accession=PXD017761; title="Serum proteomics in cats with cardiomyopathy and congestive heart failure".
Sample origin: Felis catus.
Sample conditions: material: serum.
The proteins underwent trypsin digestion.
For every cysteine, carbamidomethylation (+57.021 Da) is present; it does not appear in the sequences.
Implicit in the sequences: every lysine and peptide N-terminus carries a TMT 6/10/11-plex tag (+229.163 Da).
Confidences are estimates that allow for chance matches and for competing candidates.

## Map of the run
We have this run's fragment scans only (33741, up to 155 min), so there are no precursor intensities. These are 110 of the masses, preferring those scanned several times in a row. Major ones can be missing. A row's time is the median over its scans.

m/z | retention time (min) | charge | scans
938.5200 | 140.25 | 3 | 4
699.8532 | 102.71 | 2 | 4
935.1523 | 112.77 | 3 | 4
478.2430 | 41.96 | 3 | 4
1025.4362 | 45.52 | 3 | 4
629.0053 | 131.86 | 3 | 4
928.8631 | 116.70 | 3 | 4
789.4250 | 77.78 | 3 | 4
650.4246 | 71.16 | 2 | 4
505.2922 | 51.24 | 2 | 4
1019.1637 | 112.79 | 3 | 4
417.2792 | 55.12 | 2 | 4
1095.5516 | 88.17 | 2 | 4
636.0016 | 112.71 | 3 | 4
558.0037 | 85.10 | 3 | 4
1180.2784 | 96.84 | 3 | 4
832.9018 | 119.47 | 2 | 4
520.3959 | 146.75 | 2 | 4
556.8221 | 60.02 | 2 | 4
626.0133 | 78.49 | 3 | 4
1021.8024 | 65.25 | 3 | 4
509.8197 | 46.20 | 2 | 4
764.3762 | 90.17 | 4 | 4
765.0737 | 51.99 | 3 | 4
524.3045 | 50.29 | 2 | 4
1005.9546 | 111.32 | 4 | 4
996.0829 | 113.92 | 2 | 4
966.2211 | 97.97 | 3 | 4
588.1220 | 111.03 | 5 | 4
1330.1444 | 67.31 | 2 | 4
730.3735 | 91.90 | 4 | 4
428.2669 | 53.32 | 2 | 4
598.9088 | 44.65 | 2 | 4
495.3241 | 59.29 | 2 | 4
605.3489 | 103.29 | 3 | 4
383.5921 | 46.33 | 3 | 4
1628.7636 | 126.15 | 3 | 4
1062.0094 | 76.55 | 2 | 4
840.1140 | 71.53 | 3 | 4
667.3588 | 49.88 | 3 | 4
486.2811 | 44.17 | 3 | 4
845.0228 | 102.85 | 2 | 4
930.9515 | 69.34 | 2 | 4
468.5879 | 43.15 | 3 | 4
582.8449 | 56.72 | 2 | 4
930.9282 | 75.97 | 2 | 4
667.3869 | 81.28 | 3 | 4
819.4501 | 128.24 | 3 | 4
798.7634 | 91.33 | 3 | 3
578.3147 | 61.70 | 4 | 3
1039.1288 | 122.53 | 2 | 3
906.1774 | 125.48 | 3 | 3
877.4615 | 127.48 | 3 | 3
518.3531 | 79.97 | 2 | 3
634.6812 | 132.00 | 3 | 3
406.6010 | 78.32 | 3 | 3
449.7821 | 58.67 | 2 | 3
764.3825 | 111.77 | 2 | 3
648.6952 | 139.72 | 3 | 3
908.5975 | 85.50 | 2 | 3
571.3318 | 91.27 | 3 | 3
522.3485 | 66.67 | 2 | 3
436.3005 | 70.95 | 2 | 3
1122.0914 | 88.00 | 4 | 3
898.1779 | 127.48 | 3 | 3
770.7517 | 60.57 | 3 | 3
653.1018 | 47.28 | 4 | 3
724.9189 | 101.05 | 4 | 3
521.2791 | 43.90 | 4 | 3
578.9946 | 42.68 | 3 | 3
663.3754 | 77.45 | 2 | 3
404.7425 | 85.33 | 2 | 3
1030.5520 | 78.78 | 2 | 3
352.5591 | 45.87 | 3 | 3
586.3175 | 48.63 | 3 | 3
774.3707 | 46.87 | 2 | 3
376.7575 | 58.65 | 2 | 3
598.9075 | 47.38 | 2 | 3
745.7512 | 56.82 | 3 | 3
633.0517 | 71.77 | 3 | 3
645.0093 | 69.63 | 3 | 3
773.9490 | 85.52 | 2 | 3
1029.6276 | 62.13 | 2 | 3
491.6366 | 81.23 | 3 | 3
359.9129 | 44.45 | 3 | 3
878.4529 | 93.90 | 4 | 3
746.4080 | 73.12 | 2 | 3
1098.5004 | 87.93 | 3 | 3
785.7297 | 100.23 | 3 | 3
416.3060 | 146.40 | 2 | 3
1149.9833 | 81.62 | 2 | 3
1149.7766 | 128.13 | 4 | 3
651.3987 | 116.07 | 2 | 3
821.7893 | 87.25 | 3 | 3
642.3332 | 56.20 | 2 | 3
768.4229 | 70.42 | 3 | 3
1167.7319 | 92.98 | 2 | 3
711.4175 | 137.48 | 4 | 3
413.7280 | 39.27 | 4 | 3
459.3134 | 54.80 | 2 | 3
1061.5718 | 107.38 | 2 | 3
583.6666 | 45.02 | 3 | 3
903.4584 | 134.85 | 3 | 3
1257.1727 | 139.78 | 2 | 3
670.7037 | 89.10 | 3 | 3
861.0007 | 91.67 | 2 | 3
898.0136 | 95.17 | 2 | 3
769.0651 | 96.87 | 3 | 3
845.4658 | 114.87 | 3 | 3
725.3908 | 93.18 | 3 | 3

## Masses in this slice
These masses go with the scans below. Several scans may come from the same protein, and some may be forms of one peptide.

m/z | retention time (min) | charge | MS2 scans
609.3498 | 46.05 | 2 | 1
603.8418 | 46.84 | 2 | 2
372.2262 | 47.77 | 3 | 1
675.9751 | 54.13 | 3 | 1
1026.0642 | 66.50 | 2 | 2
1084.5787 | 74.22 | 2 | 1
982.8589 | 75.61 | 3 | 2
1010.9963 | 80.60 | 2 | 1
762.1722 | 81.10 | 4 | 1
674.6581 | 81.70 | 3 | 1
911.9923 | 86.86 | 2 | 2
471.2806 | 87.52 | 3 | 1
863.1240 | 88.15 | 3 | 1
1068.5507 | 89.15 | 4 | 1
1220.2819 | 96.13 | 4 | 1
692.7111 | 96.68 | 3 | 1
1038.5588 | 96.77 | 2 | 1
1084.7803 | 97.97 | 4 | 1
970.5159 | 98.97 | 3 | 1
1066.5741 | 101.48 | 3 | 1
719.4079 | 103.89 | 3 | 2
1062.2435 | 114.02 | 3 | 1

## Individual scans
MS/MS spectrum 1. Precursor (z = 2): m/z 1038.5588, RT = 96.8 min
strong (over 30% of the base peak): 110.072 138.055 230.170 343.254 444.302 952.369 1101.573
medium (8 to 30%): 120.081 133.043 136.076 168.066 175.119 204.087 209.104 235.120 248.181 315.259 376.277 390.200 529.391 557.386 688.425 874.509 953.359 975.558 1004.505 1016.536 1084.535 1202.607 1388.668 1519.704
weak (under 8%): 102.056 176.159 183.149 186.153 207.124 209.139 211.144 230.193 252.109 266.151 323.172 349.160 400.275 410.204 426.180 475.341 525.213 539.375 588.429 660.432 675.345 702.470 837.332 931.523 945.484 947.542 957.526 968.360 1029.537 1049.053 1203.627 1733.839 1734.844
Call: ITIMWTPPQSPVTGYR [very strong]
Source protein: Fibronectin (FN1, A0ABI7ZSN8)
Peaks accounted for: 136.076 = Imm-Y | 175.119 = y1 | 230.170 = intact tag | 315.259 = a1 | 323.172 = int(PPQ) | 343.254 = b1 | 410.204 = int(PPQS) | 444.302 = b2 | 529.391 = a3 | 539.375 = b3-H2O | 557.386 = b3 | 660.432 = a4 | 675.345 = y6-NH3 | 688.425 = b4 | 874.509 = b5 | 957.526 = b6-H2O | 975.558 = b6 | 1004.505 = y9 | 1029.537 = p-H2O(2+) | 1084.535 = y10-NH3 | 1101.573 = y10 | 1202.607 = y11 | 1733.839 = y15 | 1734.844 = y15+i

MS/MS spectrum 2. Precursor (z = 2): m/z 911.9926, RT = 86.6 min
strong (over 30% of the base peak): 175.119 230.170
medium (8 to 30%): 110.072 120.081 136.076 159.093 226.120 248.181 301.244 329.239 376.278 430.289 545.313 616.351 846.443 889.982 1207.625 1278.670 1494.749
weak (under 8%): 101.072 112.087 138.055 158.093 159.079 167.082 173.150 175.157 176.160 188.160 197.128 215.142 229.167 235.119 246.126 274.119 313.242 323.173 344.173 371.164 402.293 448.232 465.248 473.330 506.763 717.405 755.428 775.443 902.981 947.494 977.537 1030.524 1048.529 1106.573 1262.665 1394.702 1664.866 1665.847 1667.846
Call: VTDATETTITISWR [very strong]
Source protein: Fibronectin (FN1, A0ABI7ZSN8)
Peaks accounted for: 112.087 = Imm-R-NH3 | 158.093 = y1-NH3 | 159.093 = Imm-W | 175.119 = y1 | 230.170 = intact tag | 246.126 = int(SW-CO) | 274.119 = int(SW) | 301.244 = a1 | 329.239 = b1 | 344.173 = y2-NH3 | 402.293 = a2 | 430.289 = b2 | 448.232 = y3 | 545.313 = b3 | 616.351 = b4 | 717.405 = b5 | 775.443 = y6 | 846.443 = b6 | 902.981 = p-H2O(2+) | 947.494 = b7 | 977.537 = y8 | 1030.524 = b8-H2O | 1048.529 = b8 | 1106.573 = y9 | 1207.625 = y10 | 1262.665 = b10 | 1278.670 = y11 | 1494.749 = y13

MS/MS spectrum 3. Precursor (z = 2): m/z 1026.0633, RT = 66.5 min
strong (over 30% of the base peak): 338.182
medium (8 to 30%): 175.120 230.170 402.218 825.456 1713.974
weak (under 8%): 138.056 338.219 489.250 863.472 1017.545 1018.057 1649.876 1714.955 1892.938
Call: GDSPASSKPISIDYR [strong]
Source protein: Fibronectin (FN1, A0ABI7ZSN8)
Peaks accounted for: 175.120 = y1 | 230.170 = intact tag | 338.182 = y2 | 402.218 = b2 | 489.250 = b3 | 825.456 = y13(2+) | 863.472 = y7 | 1017.545 = p-NH3(2+) | 1649.876 = y13 | 1713.974 = b13

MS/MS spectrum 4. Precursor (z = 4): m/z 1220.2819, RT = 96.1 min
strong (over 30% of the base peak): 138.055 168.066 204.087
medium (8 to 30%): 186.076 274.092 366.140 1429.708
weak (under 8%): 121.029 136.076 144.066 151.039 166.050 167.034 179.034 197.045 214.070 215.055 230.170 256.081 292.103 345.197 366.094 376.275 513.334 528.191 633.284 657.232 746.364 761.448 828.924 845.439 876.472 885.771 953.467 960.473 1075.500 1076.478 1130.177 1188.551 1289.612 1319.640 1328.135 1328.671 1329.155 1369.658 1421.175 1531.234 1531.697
Call: DQCIVDDITYNVNDTFHK, glycosylated (about 2223 Da of glycan, composition uncertain) [strong]
Source protein: Fibronectin (FN1, A0ABI7ZSN8)
Peaks accounted for: 136.076 = Imm-Y | 138.055 = oxonium HexNAc fragment | 144.066 = oxonium HexNAc fragment | 168.066 = oxonium HexNAc-2H2O | 186.076 = oxonium HexNAc-H2O | 204.087 = oxonium HexNAc | 230.170 = intact tag | 345.197 = b1 | 366.140 = oxonium HexHexNAc | 376.275 = y1 | 513.334 = y2 | 528.191 = oxonium Hex2HexNAc | 633.284 = b3 | 746.364 = b4 | 761.448 = y4 | 845.439 = b5 | 876.472 = y5 | 885.771 = Y0(3+) | 953.467 = Y1(3+) | 960.473 = b6 | 1075.500 = b7 | 1289.612 = b9 | 1328.135 = Y0(2+) | 1429.708 = Y1(2+) | 1531.234 = Y2(2+)

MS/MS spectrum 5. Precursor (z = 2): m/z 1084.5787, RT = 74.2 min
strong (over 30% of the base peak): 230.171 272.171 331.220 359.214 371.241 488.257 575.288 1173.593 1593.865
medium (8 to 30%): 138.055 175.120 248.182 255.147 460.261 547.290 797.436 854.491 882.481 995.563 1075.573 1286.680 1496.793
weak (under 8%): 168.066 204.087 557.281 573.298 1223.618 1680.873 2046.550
Call: EESPPLIGQQSTVSDVPR [very strong]
Source protein: Fibronectin (FN1, A0ABI7ZSN8)
Peaks accounted for: 175.120 = y1 | 230.171 = intact tag | 255.147 = y2-NH3 | 272.171 = y2 | 331.220 = a1 | 359.214 = b1 | 371.241 = y3 | 460.261 = a2 | 488.257 = b2 | 547.290 = a3 | 557.281 = b3-H2O | 573.298 = y5 | 575.288 = b3 | 797.436 = y15(2+) | 882.481 = b6 | 995.563 = b7 | 1075.573 = p-H2O(2+) | 1173.593 = y11 | 1286.680 = y12 | 1496.793 = b12 | 1593.865 = y15 | 1680.873 = y16

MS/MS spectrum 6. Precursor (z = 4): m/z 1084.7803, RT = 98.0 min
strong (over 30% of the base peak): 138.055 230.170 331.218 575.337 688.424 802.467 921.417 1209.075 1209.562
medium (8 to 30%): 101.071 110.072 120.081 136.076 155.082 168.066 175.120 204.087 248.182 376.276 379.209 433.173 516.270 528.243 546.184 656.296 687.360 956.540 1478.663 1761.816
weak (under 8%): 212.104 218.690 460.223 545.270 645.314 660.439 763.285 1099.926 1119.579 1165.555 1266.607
Call: TPFINPGYDTGN[+0.9840]GIQLPGTSGQQPSVGQQMIFEEHGFR via the M+1 peak [moderate]
Source protein: Fibronectin (FN1, A0ABI7ZSN8), if the peptide is right
Peaks accounted for: 101.071 = Imm-Q | 110.072 = Imm-H | 120.081 = Imm-F | 136.076 = Imm-Y | 155.082 = int(PG) | 175.120 = y1 | 212.104 = int(NP) | 230.170 = intact tag | 331.218 = b1 | 379.209 = y3 | 433.173 = int(PGYD) | 516.270 = y4 | 528.243 = int(PGTSGQ) | 575.337 = b3 | 645.314 = y5 | 688.424 = b4 | 802.467 = b5 | 921.417 = y7 | 956.540 = b7 | 1165.555 = y9 | 1209.075 = y22(2+) | 1478.663 = y12 | 1761.816 = y15

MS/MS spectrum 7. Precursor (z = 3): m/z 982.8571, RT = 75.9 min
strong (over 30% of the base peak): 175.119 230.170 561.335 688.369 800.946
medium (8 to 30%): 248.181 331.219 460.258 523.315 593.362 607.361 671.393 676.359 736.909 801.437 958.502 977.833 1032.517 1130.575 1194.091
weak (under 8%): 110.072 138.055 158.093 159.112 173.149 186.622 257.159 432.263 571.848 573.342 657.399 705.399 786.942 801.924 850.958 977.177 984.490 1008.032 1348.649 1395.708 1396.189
Call: TEIDKPAQMQVTDVQENSISVR [very strong]
Source protein: Fibronectin (FN1, A0ABI7ZSN8)
Peaks accounted for: 158.093 = y1-NH3 | 175.119 = y1 | 230.170 = intact tag | 257.159 = y2-NH3 | 331.219 = b1 | 432.263 = a2 | 460.258 = b2 | 523.315 = b5(2+) | 561.335 = y5 | 571.848 = b6(2+) | 573.342 = b3 | 607.361 = b7(2+) | 671.393 = b8(2+) | 688.369 = b4 | 736.909 = b9(2+) | 800.946 = b10(2+) | 958.502 = b13(2+) | 977.177 = p-NH3(3+) | 1008.032 = b14(2+)

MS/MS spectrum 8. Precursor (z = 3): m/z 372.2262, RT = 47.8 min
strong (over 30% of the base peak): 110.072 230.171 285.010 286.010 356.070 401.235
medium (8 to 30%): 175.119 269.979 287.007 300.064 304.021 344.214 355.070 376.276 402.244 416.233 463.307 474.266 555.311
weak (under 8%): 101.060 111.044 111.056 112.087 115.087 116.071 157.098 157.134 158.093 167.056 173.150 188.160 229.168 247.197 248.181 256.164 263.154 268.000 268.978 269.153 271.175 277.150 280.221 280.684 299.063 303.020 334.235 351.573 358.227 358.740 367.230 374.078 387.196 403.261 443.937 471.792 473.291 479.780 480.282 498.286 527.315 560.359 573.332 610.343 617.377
Call: NGPGPSK [very strong]
Source protein: Fibronectin (FN1, A0ABI7ZSN8)
Peaks accounted for: 230.171 = intact tag | 280.684 = y3(2+) | 344.214 = b1 | 376.276 = y1 | 401.235 = b2 | 463.307 = y2 | 480.282 = b3-H2O | 498.286 = b3 | 527.315 = a4 | 555.311 = b4 | 560.359 = y3 | 617.377 = y4

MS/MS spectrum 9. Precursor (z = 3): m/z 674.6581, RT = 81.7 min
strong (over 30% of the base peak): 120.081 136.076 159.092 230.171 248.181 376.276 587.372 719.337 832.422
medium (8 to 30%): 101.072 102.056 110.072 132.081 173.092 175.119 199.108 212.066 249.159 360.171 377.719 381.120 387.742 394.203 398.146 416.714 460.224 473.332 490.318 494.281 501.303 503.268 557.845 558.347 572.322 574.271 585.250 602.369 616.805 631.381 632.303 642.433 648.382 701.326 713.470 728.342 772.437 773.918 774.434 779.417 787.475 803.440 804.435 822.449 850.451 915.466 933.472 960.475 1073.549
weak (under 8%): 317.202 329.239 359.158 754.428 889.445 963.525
Call: TYLGN[+0.9840]ALVCTCYGGSR [weak]
Source protein: Fibronectin (FN1, A0ABI7ZSN8), if the peptide is right
Peaks accounted for: 136.076 = Imm-Y | 175.119 = y1 | 230.171 = intact tag | 494.281 = b2 | 779.417 = b5 | 850.451 = b6

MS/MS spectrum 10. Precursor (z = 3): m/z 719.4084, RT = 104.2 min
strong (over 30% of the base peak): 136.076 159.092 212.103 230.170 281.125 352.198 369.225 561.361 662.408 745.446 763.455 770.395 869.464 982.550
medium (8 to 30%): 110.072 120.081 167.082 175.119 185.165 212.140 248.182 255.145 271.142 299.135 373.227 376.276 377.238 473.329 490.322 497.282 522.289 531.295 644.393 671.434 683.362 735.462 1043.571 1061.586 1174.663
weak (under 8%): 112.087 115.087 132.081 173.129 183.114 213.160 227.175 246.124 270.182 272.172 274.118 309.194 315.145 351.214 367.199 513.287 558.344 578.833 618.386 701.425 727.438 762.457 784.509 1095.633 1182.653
Call: FLATTPNSLLVSWQPPR [very strong]
Source protein: Fibronectin (FN1, A0ABI7ZSN8)
Peaks accounted for: 112.087 = Imm-R-NH3 | 120.081 = Imm-F | 159.092 = Imm-W | 175.119 = y1 | 185.165 = int(LV-CO) | 212.103 = int(PN) | 213.160 = int(LV) | 227.175 = int(LL) | 230.170 = intact tag | 246.124 = int(SW-CO) | 255.145 = y2-NH3 | 272.172 = y2 | 274.118 = int(SW) | 281.125 = int(PNS-H2O) | 299.135 = int(PNS) | 315.145 = int(WQ) | 351.214 = y3-H2O | 352.198 = y3-NH3 | 369.225 = y3 | 377.238 = b1 | 490.322 = b2 | 497.282 = y4 | 561.361 = b3 | 644.393 = b4-H2O | 662.408 = b4 | 683.362 = y5 | 735.462 = a5 | 745.446 = b5-H2O | 763.455 = b5 | 770.395 = y6 | 869.464 = y7 | 982.550 = y8 | 1043.571 = b8-H2O | 1061.586 = b8 | 1095.633 = y9 | 1174.663 = b9 | 1182.653 = y10

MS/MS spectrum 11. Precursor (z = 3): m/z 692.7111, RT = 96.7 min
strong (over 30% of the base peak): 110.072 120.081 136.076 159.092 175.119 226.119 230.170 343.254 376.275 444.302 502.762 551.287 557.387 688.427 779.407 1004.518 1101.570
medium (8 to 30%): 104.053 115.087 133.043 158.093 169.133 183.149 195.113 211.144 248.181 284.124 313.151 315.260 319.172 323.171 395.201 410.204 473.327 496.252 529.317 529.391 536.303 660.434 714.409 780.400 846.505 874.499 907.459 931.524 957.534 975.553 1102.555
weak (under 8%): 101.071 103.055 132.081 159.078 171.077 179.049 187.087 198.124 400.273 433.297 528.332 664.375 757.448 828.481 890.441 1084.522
Same neutral mass as scan 1, in a different charge state and at about the same time. Shared peaks include that scan's b2, b3, b4, b5, b6, y1, y9 and y10.
Call: ITIMWTPPQSPVTGYR [very strong]
Source protein: Fibronectin (FN1, A0ABI7ZSN8)
Peaks accounted for: 101.071 = Imm-Q | 104.053 = Imm-M | 136.076 = Imm-Y | 158.093 = y1-NH3 | 159.078 = int(TG) | 159.092 = Imm-W | 175.119 = y1 | 195.113 = int(PP) | 198.124 = int(PQ-CO) | 226.119 = int(PQ) | 230.170 = intact tag | 313.151 = int(PQS) | 315.260 = a1 | 323.171 = int(PPQ) | 343.254 = b1 | 395.201 = y3 | 410.204 = int(PPQS) | 444.302 = b2 | 496.252 = y4 | 502.762 = y9(2+) | 529.391 = a3 | 551.287 = y10(2+) | 557.387 = b3 | 660.434 = a4 | 688.427 = b4 | 779.407 = y7 | 874.499 = b5 | 890.441 = y8-NH3 | 907.459 = y8 | 957.534 = b6-H2O | 975.553 = b6 | 1004.518 = y9 | 1101.570 = y10

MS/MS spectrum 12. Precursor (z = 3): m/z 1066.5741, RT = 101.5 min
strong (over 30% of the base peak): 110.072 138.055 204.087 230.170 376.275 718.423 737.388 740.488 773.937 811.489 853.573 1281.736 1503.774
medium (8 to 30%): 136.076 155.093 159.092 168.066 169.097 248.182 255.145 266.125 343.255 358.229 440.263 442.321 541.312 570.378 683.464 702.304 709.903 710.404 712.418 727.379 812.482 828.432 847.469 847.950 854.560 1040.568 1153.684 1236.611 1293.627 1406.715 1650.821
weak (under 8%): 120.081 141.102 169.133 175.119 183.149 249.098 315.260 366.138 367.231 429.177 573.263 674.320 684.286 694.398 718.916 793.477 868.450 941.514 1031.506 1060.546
Call: QPLGSVPPYNTEVTETTIVITWTPAPR via the M+1 peak [moderate]; alternatively QPLGSVPPYN[+0.9840]TEVTETTIVITWTPAPR [very weak]
Source protein: Fibronectin (FN1, A0ABI7ZSN8)
Fragments explained for the leading candidate: 136.076 = Imm-Y | 159.092 = Imm-W | 175.119 = y1 | 230.170 = intact tag | 255.145 = y2-NH3 | 358.229 = b1 | 440.263 = y4 | 541.312 = y5 | 573.263 = int(PPYNT) | 694.398 = b5-H2O | 712.418 = b5 | 727.379 = y6 | 793.477 = b6-H2O | 811.489 = b6 | 828.432 = y7 | 941.514 = y8 | 1060.546 = p-NH3(3+) | 1153.684 = y10

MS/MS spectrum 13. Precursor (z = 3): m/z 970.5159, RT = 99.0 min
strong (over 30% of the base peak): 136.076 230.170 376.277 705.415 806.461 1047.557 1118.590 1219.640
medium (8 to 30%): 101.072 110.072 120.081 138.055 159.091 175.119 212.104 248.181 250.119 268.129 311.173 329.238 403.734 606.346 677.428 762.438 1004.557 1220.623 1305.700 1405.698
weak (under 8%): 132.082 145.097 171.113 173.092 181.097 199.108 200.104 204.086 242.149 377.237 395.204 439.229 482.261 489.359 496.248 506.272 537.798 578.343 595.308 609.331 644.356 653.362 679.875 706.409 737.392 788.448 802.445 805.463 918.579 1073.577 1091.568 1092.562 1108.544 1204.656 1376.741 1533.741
Call: FTQVTPTSLTAQWTAPNVQLTGYR [very strong]
Source protein: Fibronectin (FN1, A0ABI7ZSN8)
Peaks accounted for: 101.072 = Imm-Q | 120.081 = Imm-F | 136.076 = Imm-Y | 145.097 = int(TA-CO) | 159.091 = Imm-W | 171.113 = int(TP-CO) | 173.092 = int(TA) | 175.119 = y1 | 181.097 = int(TP-H2O) | 199.108 = int(TP) | 200.104 = int(AQ) | 212.104 = int(PN) | 230.170 = intact tag | 242.149 = int(QL) | 311.173 = int(PNV) | 377.237 = b1 | 395.204 = y3 | 439.229 = int(PNVQ) | 496.248 = y4 | 578.343 = a3 | 606.346 = b3 | 609.331 = y5 | 653.362 = int(PNVQLT) | 705.415 = b4 | 737.392 = y6 | 788.448 = b5-H2O | 806.461 = b5 | 1004.557 = b7 | 1047.557 = y9 | 1073.577 = b8-H2O | 1118.590 = y10 | 1204.656 = b9 | 1219.640 = y11 | 1305.700 = b10 | 1376.741 = b11 | 1405.698 = y12

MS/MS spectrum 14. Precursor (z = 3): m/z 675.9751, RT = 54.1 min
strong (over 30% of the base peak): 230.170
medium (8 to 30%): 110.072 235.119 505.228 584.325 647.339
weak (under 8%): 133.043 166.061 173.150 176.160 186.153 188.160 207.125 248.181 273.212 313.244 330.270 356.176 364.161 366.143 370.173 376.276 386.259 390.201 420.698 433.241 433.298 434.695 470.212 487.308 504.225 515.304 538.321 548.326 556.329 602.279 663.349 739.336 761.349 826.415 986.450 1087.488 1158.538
Call: CDPHEATCYDDGK [very strong]
Source protein: Fibronectin (FN1, A0ABI7ZSN8)
Peaks accounted for: 110.072 = Imm-H | 133.043 = Imm-C(cam) | 230.170 = intact tag | 364.161 = int(PHE) | 370.173 = b4(2+) | 376.276 = y1 | 390.201 = b1 | 433.298 = y2 | 434.695 = b5(2+) | 470.212 = b6(2+) | 505.228 = b2 | 548.326 = y3 | 602.279 = b3 | 663.349 = y4 | 739.336 = b4 | 761.349 = y11(2+) | 826.415 = y5 | 986.450 = y6 | 1087.488 = y7 | 1158.538 = y8

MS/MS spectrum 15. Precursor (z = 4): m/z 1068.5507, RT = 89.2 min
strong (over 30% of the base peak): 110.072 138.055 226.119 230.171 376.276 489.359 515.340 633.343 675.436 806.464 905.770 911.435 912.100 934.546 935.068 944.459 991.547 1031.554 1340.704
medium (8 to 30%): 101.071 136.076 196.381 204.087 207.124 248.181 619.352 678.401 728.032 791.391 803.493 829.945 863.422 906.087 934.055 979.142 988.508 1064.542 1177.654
Call: TAIYQPQPHPQPAPYGHCVTDSGVVYSVGMQWLK via the M+1 peak [very strong]
Source protein: Fibronectin (FN1, A0ABI7ZSN8)
Peaks accounted for: 101.071 = Imm-Q | 110.072 = Imm-H | 136.076 = Imm-Y | 226.119 = int(QP) | 230.171 = intact tag | 376.276 = y1 | 489.359 = y2 | 515.340 = b3 | 633.343 = b9(2+) | 675.436 = y3 | 678.401 = b4 | 791.391 = b19(3+) | 803.493 = y4 | 806.464 = b5 | 829.945 = b13(2+) | 863.422 = b21(3+) | 911.435 = b23(3+) | 934.546 = y5 | 944.459 = b24(3+) | 988.508 = b16(2+) | 991.547 = y6 | 1031.554 = b7 | 1177.654 = y8 | 1340.704 = y9

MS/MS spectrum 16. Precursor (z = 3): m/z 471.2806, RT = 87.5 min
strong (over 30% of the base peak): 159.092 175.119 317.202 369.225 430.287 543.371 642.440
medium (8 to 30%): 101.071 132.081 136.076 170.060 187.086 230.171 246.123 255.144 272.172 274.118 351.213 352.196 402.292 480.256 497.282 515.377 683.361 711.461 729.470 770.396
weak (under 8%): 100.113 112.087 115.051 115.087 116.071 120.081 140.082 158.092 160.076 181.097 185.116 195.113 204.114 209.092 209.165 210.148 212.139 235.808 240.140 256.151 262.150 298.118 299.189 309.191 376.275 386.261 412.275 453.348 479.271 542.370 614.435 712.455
Against scan 10, the neutral mass is about 744.38 Da lighter. Shared peaks include that scan's y1, y2, y3, y4, y5 and y6. Shifted by that mass: scan 10's b8 to 317.202 (b1 here), b9 to 430.287 (b2 here).
Call: SLLVSWQPPR [very strong]
Source protein: Fibronectin (FN1, A0ABI7ZSN8)
Peaks accounted for: 101.071 = Imm-Q | 112.087 = Imm-R-NH3 | 158.092 = y1-NH3 | 159.092 = Imm-W | 175.119 = y1 | 185.116 = y3(2+) | 195.113 = int(PP) | 230.171 = intact tag | 246.123 = int(SW-CO) | 255.144 = y2-NH3 | 272.172 = y2 | 274.118 = int(SW) | 317.202 = b1 | 351.213 = y3-H2O | 352.196 = y3-NH3 | 369.225 = y3 | 402.292 = a2 | 412.275 = b2-H2O | 430.287 = b2 | 479.271 = y4-H2O | 480.256 = y4-NH3 | 497.282 = y4 | 515.377 = a3 | 543.371 = b3 | 642.440 = b4 | 683.361 = y5 | 711.461 = b5-H2O | 729.470 = b5 | 770.396 = y6

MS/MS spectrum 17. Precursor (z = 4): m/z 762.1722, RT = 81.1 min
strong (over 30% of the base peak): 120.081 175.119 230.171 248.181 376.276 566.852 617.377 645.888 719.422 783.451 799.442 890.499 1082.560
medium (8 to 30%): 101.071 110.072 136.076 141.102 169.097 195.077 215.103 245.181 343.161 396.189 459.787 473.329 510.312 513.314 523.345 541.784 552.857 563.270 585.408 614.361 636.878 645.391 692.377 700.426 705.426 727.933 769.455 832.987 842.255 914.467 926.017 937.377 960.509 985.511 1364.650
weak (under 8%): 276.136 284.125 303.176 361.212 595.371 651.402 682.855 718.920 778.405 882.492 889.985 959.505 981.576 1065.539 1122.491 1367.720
Call: TKTETITGFQVDAIPAN[+0.9840]GQTPIQR [very strong]
Source protein: Fibronectin (FN1, A0ABI7ZSN8)
Peaks accounted for: 101.071 = Imm-Q | 120.081 = Imm-F | 141.102 = int(PA-CO) | 169.097 = int(PA) | 175.119 = y1 | 215.103 = int(VD) | 230.171 = intact tag | 276.136 = int(FQ) | 284.125 = int(PAN[+0.9840]) | 303.176 = y2 | 343.161 = int(QVD) | 459.787 = b4(2+) | 510.312 = b5(2+) | 513.314 = y4 | 541.784 = y10(2+) | 566.852 = b6(2+) | 614.361 = y5 | 617.377 = b7(2+) | 636.878 = b8-H2O(2+) | 645.888 = b8(2+) | 719.422 = b9(2+) | 783.451 = b10(2+) | 799.442 = y7 | 832.987 = b11(2+) | 890.499 = b12(2+) | 914.467 = y8 | 926.017 = b13(2+) | 985.511 = y9 | 1065.539 = y10-NH3 | 1082.560 = y10

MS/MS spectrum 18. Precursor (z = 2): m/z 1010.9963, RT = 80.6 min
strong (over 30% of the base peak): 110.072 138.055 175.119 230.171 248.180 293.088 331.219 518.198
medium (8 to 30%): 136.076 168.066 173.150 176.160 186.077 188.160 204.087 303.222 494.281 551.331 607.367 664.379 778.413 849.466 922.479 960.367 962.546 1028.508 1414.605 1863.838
Call: TYLGNALVCTCYGGSR [very strong]
Source protein: Fibronectin (FN1, A0ABI7ZSN8)
Peaks accounted for: 136.076 = Imm-Y | 175.119 = y1 | 230.171 = intact tag | 303.222 = a1 | 331.219 = b1 | 494.281 = b2 | 607.367 = b3 | 664.379 = b4 | 849.466 = b6 | 960.367 = y8 | 962.546 = b7 | 1414.605 = y13

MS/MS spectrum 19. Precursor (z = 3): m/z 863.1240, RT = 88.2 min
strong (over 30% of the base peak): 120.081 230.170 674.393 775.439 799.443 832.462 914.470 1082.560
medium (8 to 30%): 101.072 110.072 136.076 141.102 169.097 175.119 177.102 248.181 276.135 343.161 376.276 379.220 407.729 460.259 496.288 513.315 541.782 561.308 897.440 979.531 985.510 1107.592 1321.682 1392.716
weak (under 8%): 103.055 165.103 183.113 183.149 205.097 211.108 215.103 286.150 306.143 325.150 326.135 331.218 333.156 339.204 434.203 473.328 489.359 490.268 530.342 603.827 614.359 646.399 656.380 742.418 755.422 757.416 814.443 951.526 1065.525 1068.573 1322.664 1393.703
Relative to scan 17, this peptide measures about 458.31 Da lighter. The peaks in common include scan 17's y1, y4, y5, y7, y8, y9, y10 and y10(2+).
Call: TETITGFQVDAIPAN[+0.9840]GQTPIQR [very strong]
Source protein: Fibronectin (FN1, A0ABI7ZSN8)
Peaks accounted for: 101.072 = Imm-Q | 120.081 = Imm-F | 141.102 = int(PA-CO) | 169.097 = int(PA) | 175.119 = y1 | 177.102 = int(GF-CO) | 205.097 = int(GF) | 215.103 = int(VD) | 230.170 = intact tag | 276.135 = int(FQ) | 286.150 = y2-NH3 | 306.143 = int(TGF) | 331.218 = b1 | 333.156 = int(GFQ) | 339.204 = int(PIQ) | 343.161 = int(QVD) | 434.203 = int(TGFQ) | 460.259 = b2 | 496.288 = y4-NH3 | 513.315 = y4 | 541.782 = y10(2+) | 561.308 = b3 | 614.359 = y5 | 646.399 = a4 | 656.380 = b4-H2O | 674.393 = b4 | 742.418 = y6 | 775.439 = b5 | 799.443 = y7 | 814.443 = b6-H2O | 832.462 = b6 | 897.440 = y8-NH3 | 914.470 = y8 | 979.531 = b7 | 985.510 = y9 | 1065.525 = y10-NH3 | 1082.560 = y10 | 1107.592 = b8 | 1321.682 = b10 | 1392.716 = b11

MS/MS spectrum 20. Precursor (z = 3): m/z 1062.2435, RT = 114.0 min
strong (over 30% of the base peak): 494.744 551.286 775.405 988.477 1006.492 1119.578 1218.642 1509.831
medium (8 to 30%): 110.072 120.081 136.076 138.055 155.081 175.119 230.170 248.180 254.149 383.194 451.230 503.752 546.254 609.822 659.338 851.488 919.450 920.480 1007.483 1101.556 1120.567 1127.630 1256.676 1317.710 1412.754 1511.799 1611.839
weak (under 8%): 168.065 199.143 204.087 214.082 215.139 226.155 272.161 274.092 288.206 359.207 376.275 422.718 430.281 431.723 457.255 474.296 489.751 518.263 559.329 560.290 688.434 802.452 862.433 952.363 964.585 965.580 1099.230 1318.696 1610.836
Call: EVTSESGSIVVSGLTPGVEYIYTISVLR [very strong]
Source protein: Fibronectin (FN1, A0ABI7ZSN8)
Peaks accounted for: 136.076 = Imm-Y | 155.081 = int(PG) | 175.119 = y1 | 199.143 = int(VV) | 215.139 = int(LT) | 230.170 = intact tag | 254.149 = int(PGV) | 272.161 = int(GLT) | 288.206 = y2 | 359.207 = b1 | 383.194 = int(PGVE) | 430.281 = a2 | 474.296 = y4 | 546.254 = int(PGVEY) | 559.329 = b3 | 659.338 = int(PGVEYI) | 688.434 = y6 | 775.405 = b5 | 851.488 = y7 | 862.433 = b6 | 919.450 = b7 | 964.585 = y8 | 965.580 = y8+i | 988.477 = b8-H2O | 1006.492 = b8 | 1101.556 = b9-H2O | 1119.578 = b9 | 1127.630 = y9 | 1218.642 = b10 | 1256.676 = y10 | 1317.710 = b11 | 1412.754 = y12 | 1509.831 = y13

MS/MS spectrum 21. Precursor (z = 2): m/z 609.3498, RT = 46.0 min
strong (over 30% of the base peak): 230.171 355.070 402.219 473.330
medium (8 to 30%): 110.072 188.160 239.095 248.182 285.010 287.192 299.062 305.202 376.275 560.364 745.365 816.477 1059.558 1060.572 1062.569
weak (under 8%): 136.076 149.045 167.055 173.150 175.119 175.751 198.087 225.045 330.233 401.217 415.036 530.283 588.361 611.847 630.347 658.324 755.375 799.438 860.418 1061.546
Call: GN[+0.9840]QQSPK [very strong]
Source protein: Fibronectin (FN1, A0ABI7ZSN8)
Peaks accounted for: 230.171 = intact tag | 287.192 = b1 | 376.275 = y1 | 402.219 = b2 | 473.330 = y2 | 530.283 = b3 | 560.364 = y3 | 745.365 = b5 | 816.477 = y5

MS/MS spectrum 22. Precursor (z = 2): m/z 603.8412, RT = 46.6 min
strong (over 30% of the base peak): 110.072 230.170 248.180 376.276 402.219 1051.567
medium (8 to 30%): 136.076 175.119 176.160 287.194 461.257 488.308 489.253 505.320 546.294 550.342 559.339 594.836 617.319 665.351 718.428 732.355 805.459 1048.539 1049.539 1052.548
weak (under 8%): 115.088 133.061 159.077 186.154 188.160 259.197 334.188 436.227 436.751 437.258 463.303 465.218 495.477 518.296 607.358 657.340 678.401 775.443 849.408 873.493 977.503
Call: GDSPASSK [very strong]
Source protein: Fibronectin (FN1, A0ABI7ZSN8)
Peaks accounted for: 230.170 = intact tag | 259.197 = a1 | 287.194 = b1 | 376.276 = y1 | 402.219 = b2 | 461.257 = a3 | 463.303 = y2 | 489.253 = b3 | 550.342 = y3 | 594.836 = p-H2O(2+) | 657.340 = b5 | 718.428 = y5 | 805.459 = y6

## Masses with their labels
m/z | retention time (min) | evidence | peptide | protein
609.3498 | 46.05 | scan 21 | GN[+0.9840]QQSPK | FN1
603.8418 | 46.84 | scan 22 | GDSPASSK | FN1
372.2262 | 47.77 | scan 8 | NGPGPSK | FN1
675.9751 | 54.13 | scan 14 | CDPHEATCYDDGK | FN1
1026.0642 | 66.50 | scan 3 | GDSPASSKPISIDYR | FN1
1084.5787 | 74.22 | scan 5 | EESPPLIGQQSTVSDVPR | FN1
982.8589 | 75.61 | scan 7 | TEIDKPAQMQVTDVQENSISVR | FN1
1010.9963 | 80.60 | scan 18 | TYLGNALVCTCYGGSR | FN1
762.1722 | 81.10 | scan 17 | TKTETITGFQVDAIPAN[+0.9840]GQTPIQR | FN1
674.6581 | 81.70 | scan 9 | TYLGN[+0.9840]ALVCTCYGGSR (only a guess) | FN1, if the peptide is right
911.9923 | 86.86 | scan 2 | VTDATETTITISWR | FN1
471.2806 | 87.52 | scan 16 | SLLVSWQPPR | FN1
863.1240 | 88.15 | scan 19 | TETITGFQVDAIPAN[+0.9840]GQTPIQR | FN1
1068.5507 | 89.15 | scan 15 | TAIYQPQPHPQPAPYGHCVTDSGVVYSVGMQWLK via the M+1 peak | FN1
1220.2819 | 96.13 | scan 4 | DQCIVDDITYNVNDTFHK with an N-glycan of about 2223 Da, composition not settled | FN1
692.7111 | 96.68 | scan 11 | ITIMWTPPQSPVTGYR | FN1
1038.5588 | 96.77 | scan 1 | ITIMWTPPQSPVTGYR | FN1
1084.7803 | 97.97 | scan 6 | TPFINPGYDTGN[+0.9840]GIQLPGTSGQQPSVGQQMIFEEHGFR via the M+1 peak (uncertain) | FN1, if the peptide is right
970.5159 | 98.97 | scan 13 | FTQVTPTSLTAQWTAPNVQLTGYR | FN1
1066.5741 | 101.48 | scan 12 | QPLGSVPPYNTEVTETTIVITWTPAPR via the M+1 peak (uncertain) | FN1
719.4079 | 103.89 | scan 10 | FLATTPNSLLVSWQPPR | FN1
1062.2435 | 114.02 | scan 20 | EVTSESGSIVVSGLTPGVEYIYTISVLR | FN1

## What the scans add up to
- Scans 1, 2, 3, 4, 5, 7, 8, 10, 11, 12, 13, 14, 15, 16, 17, 18, 19, 20, 21 and 22: 19 peptides of Fibronectin (FN1, A0ABI7ZSN8). These scans cover residues 68-83, 291-324, 516-533, 923-938, 1071-1077, 1086-1112, 1130-1157, 1435-1452, 1525-1561, 1580-1586, 1730-1753, 1822-1859, 1911-1927 and 2287-2299 of its 2384 residues. Scans 6 and 9 may belong here too.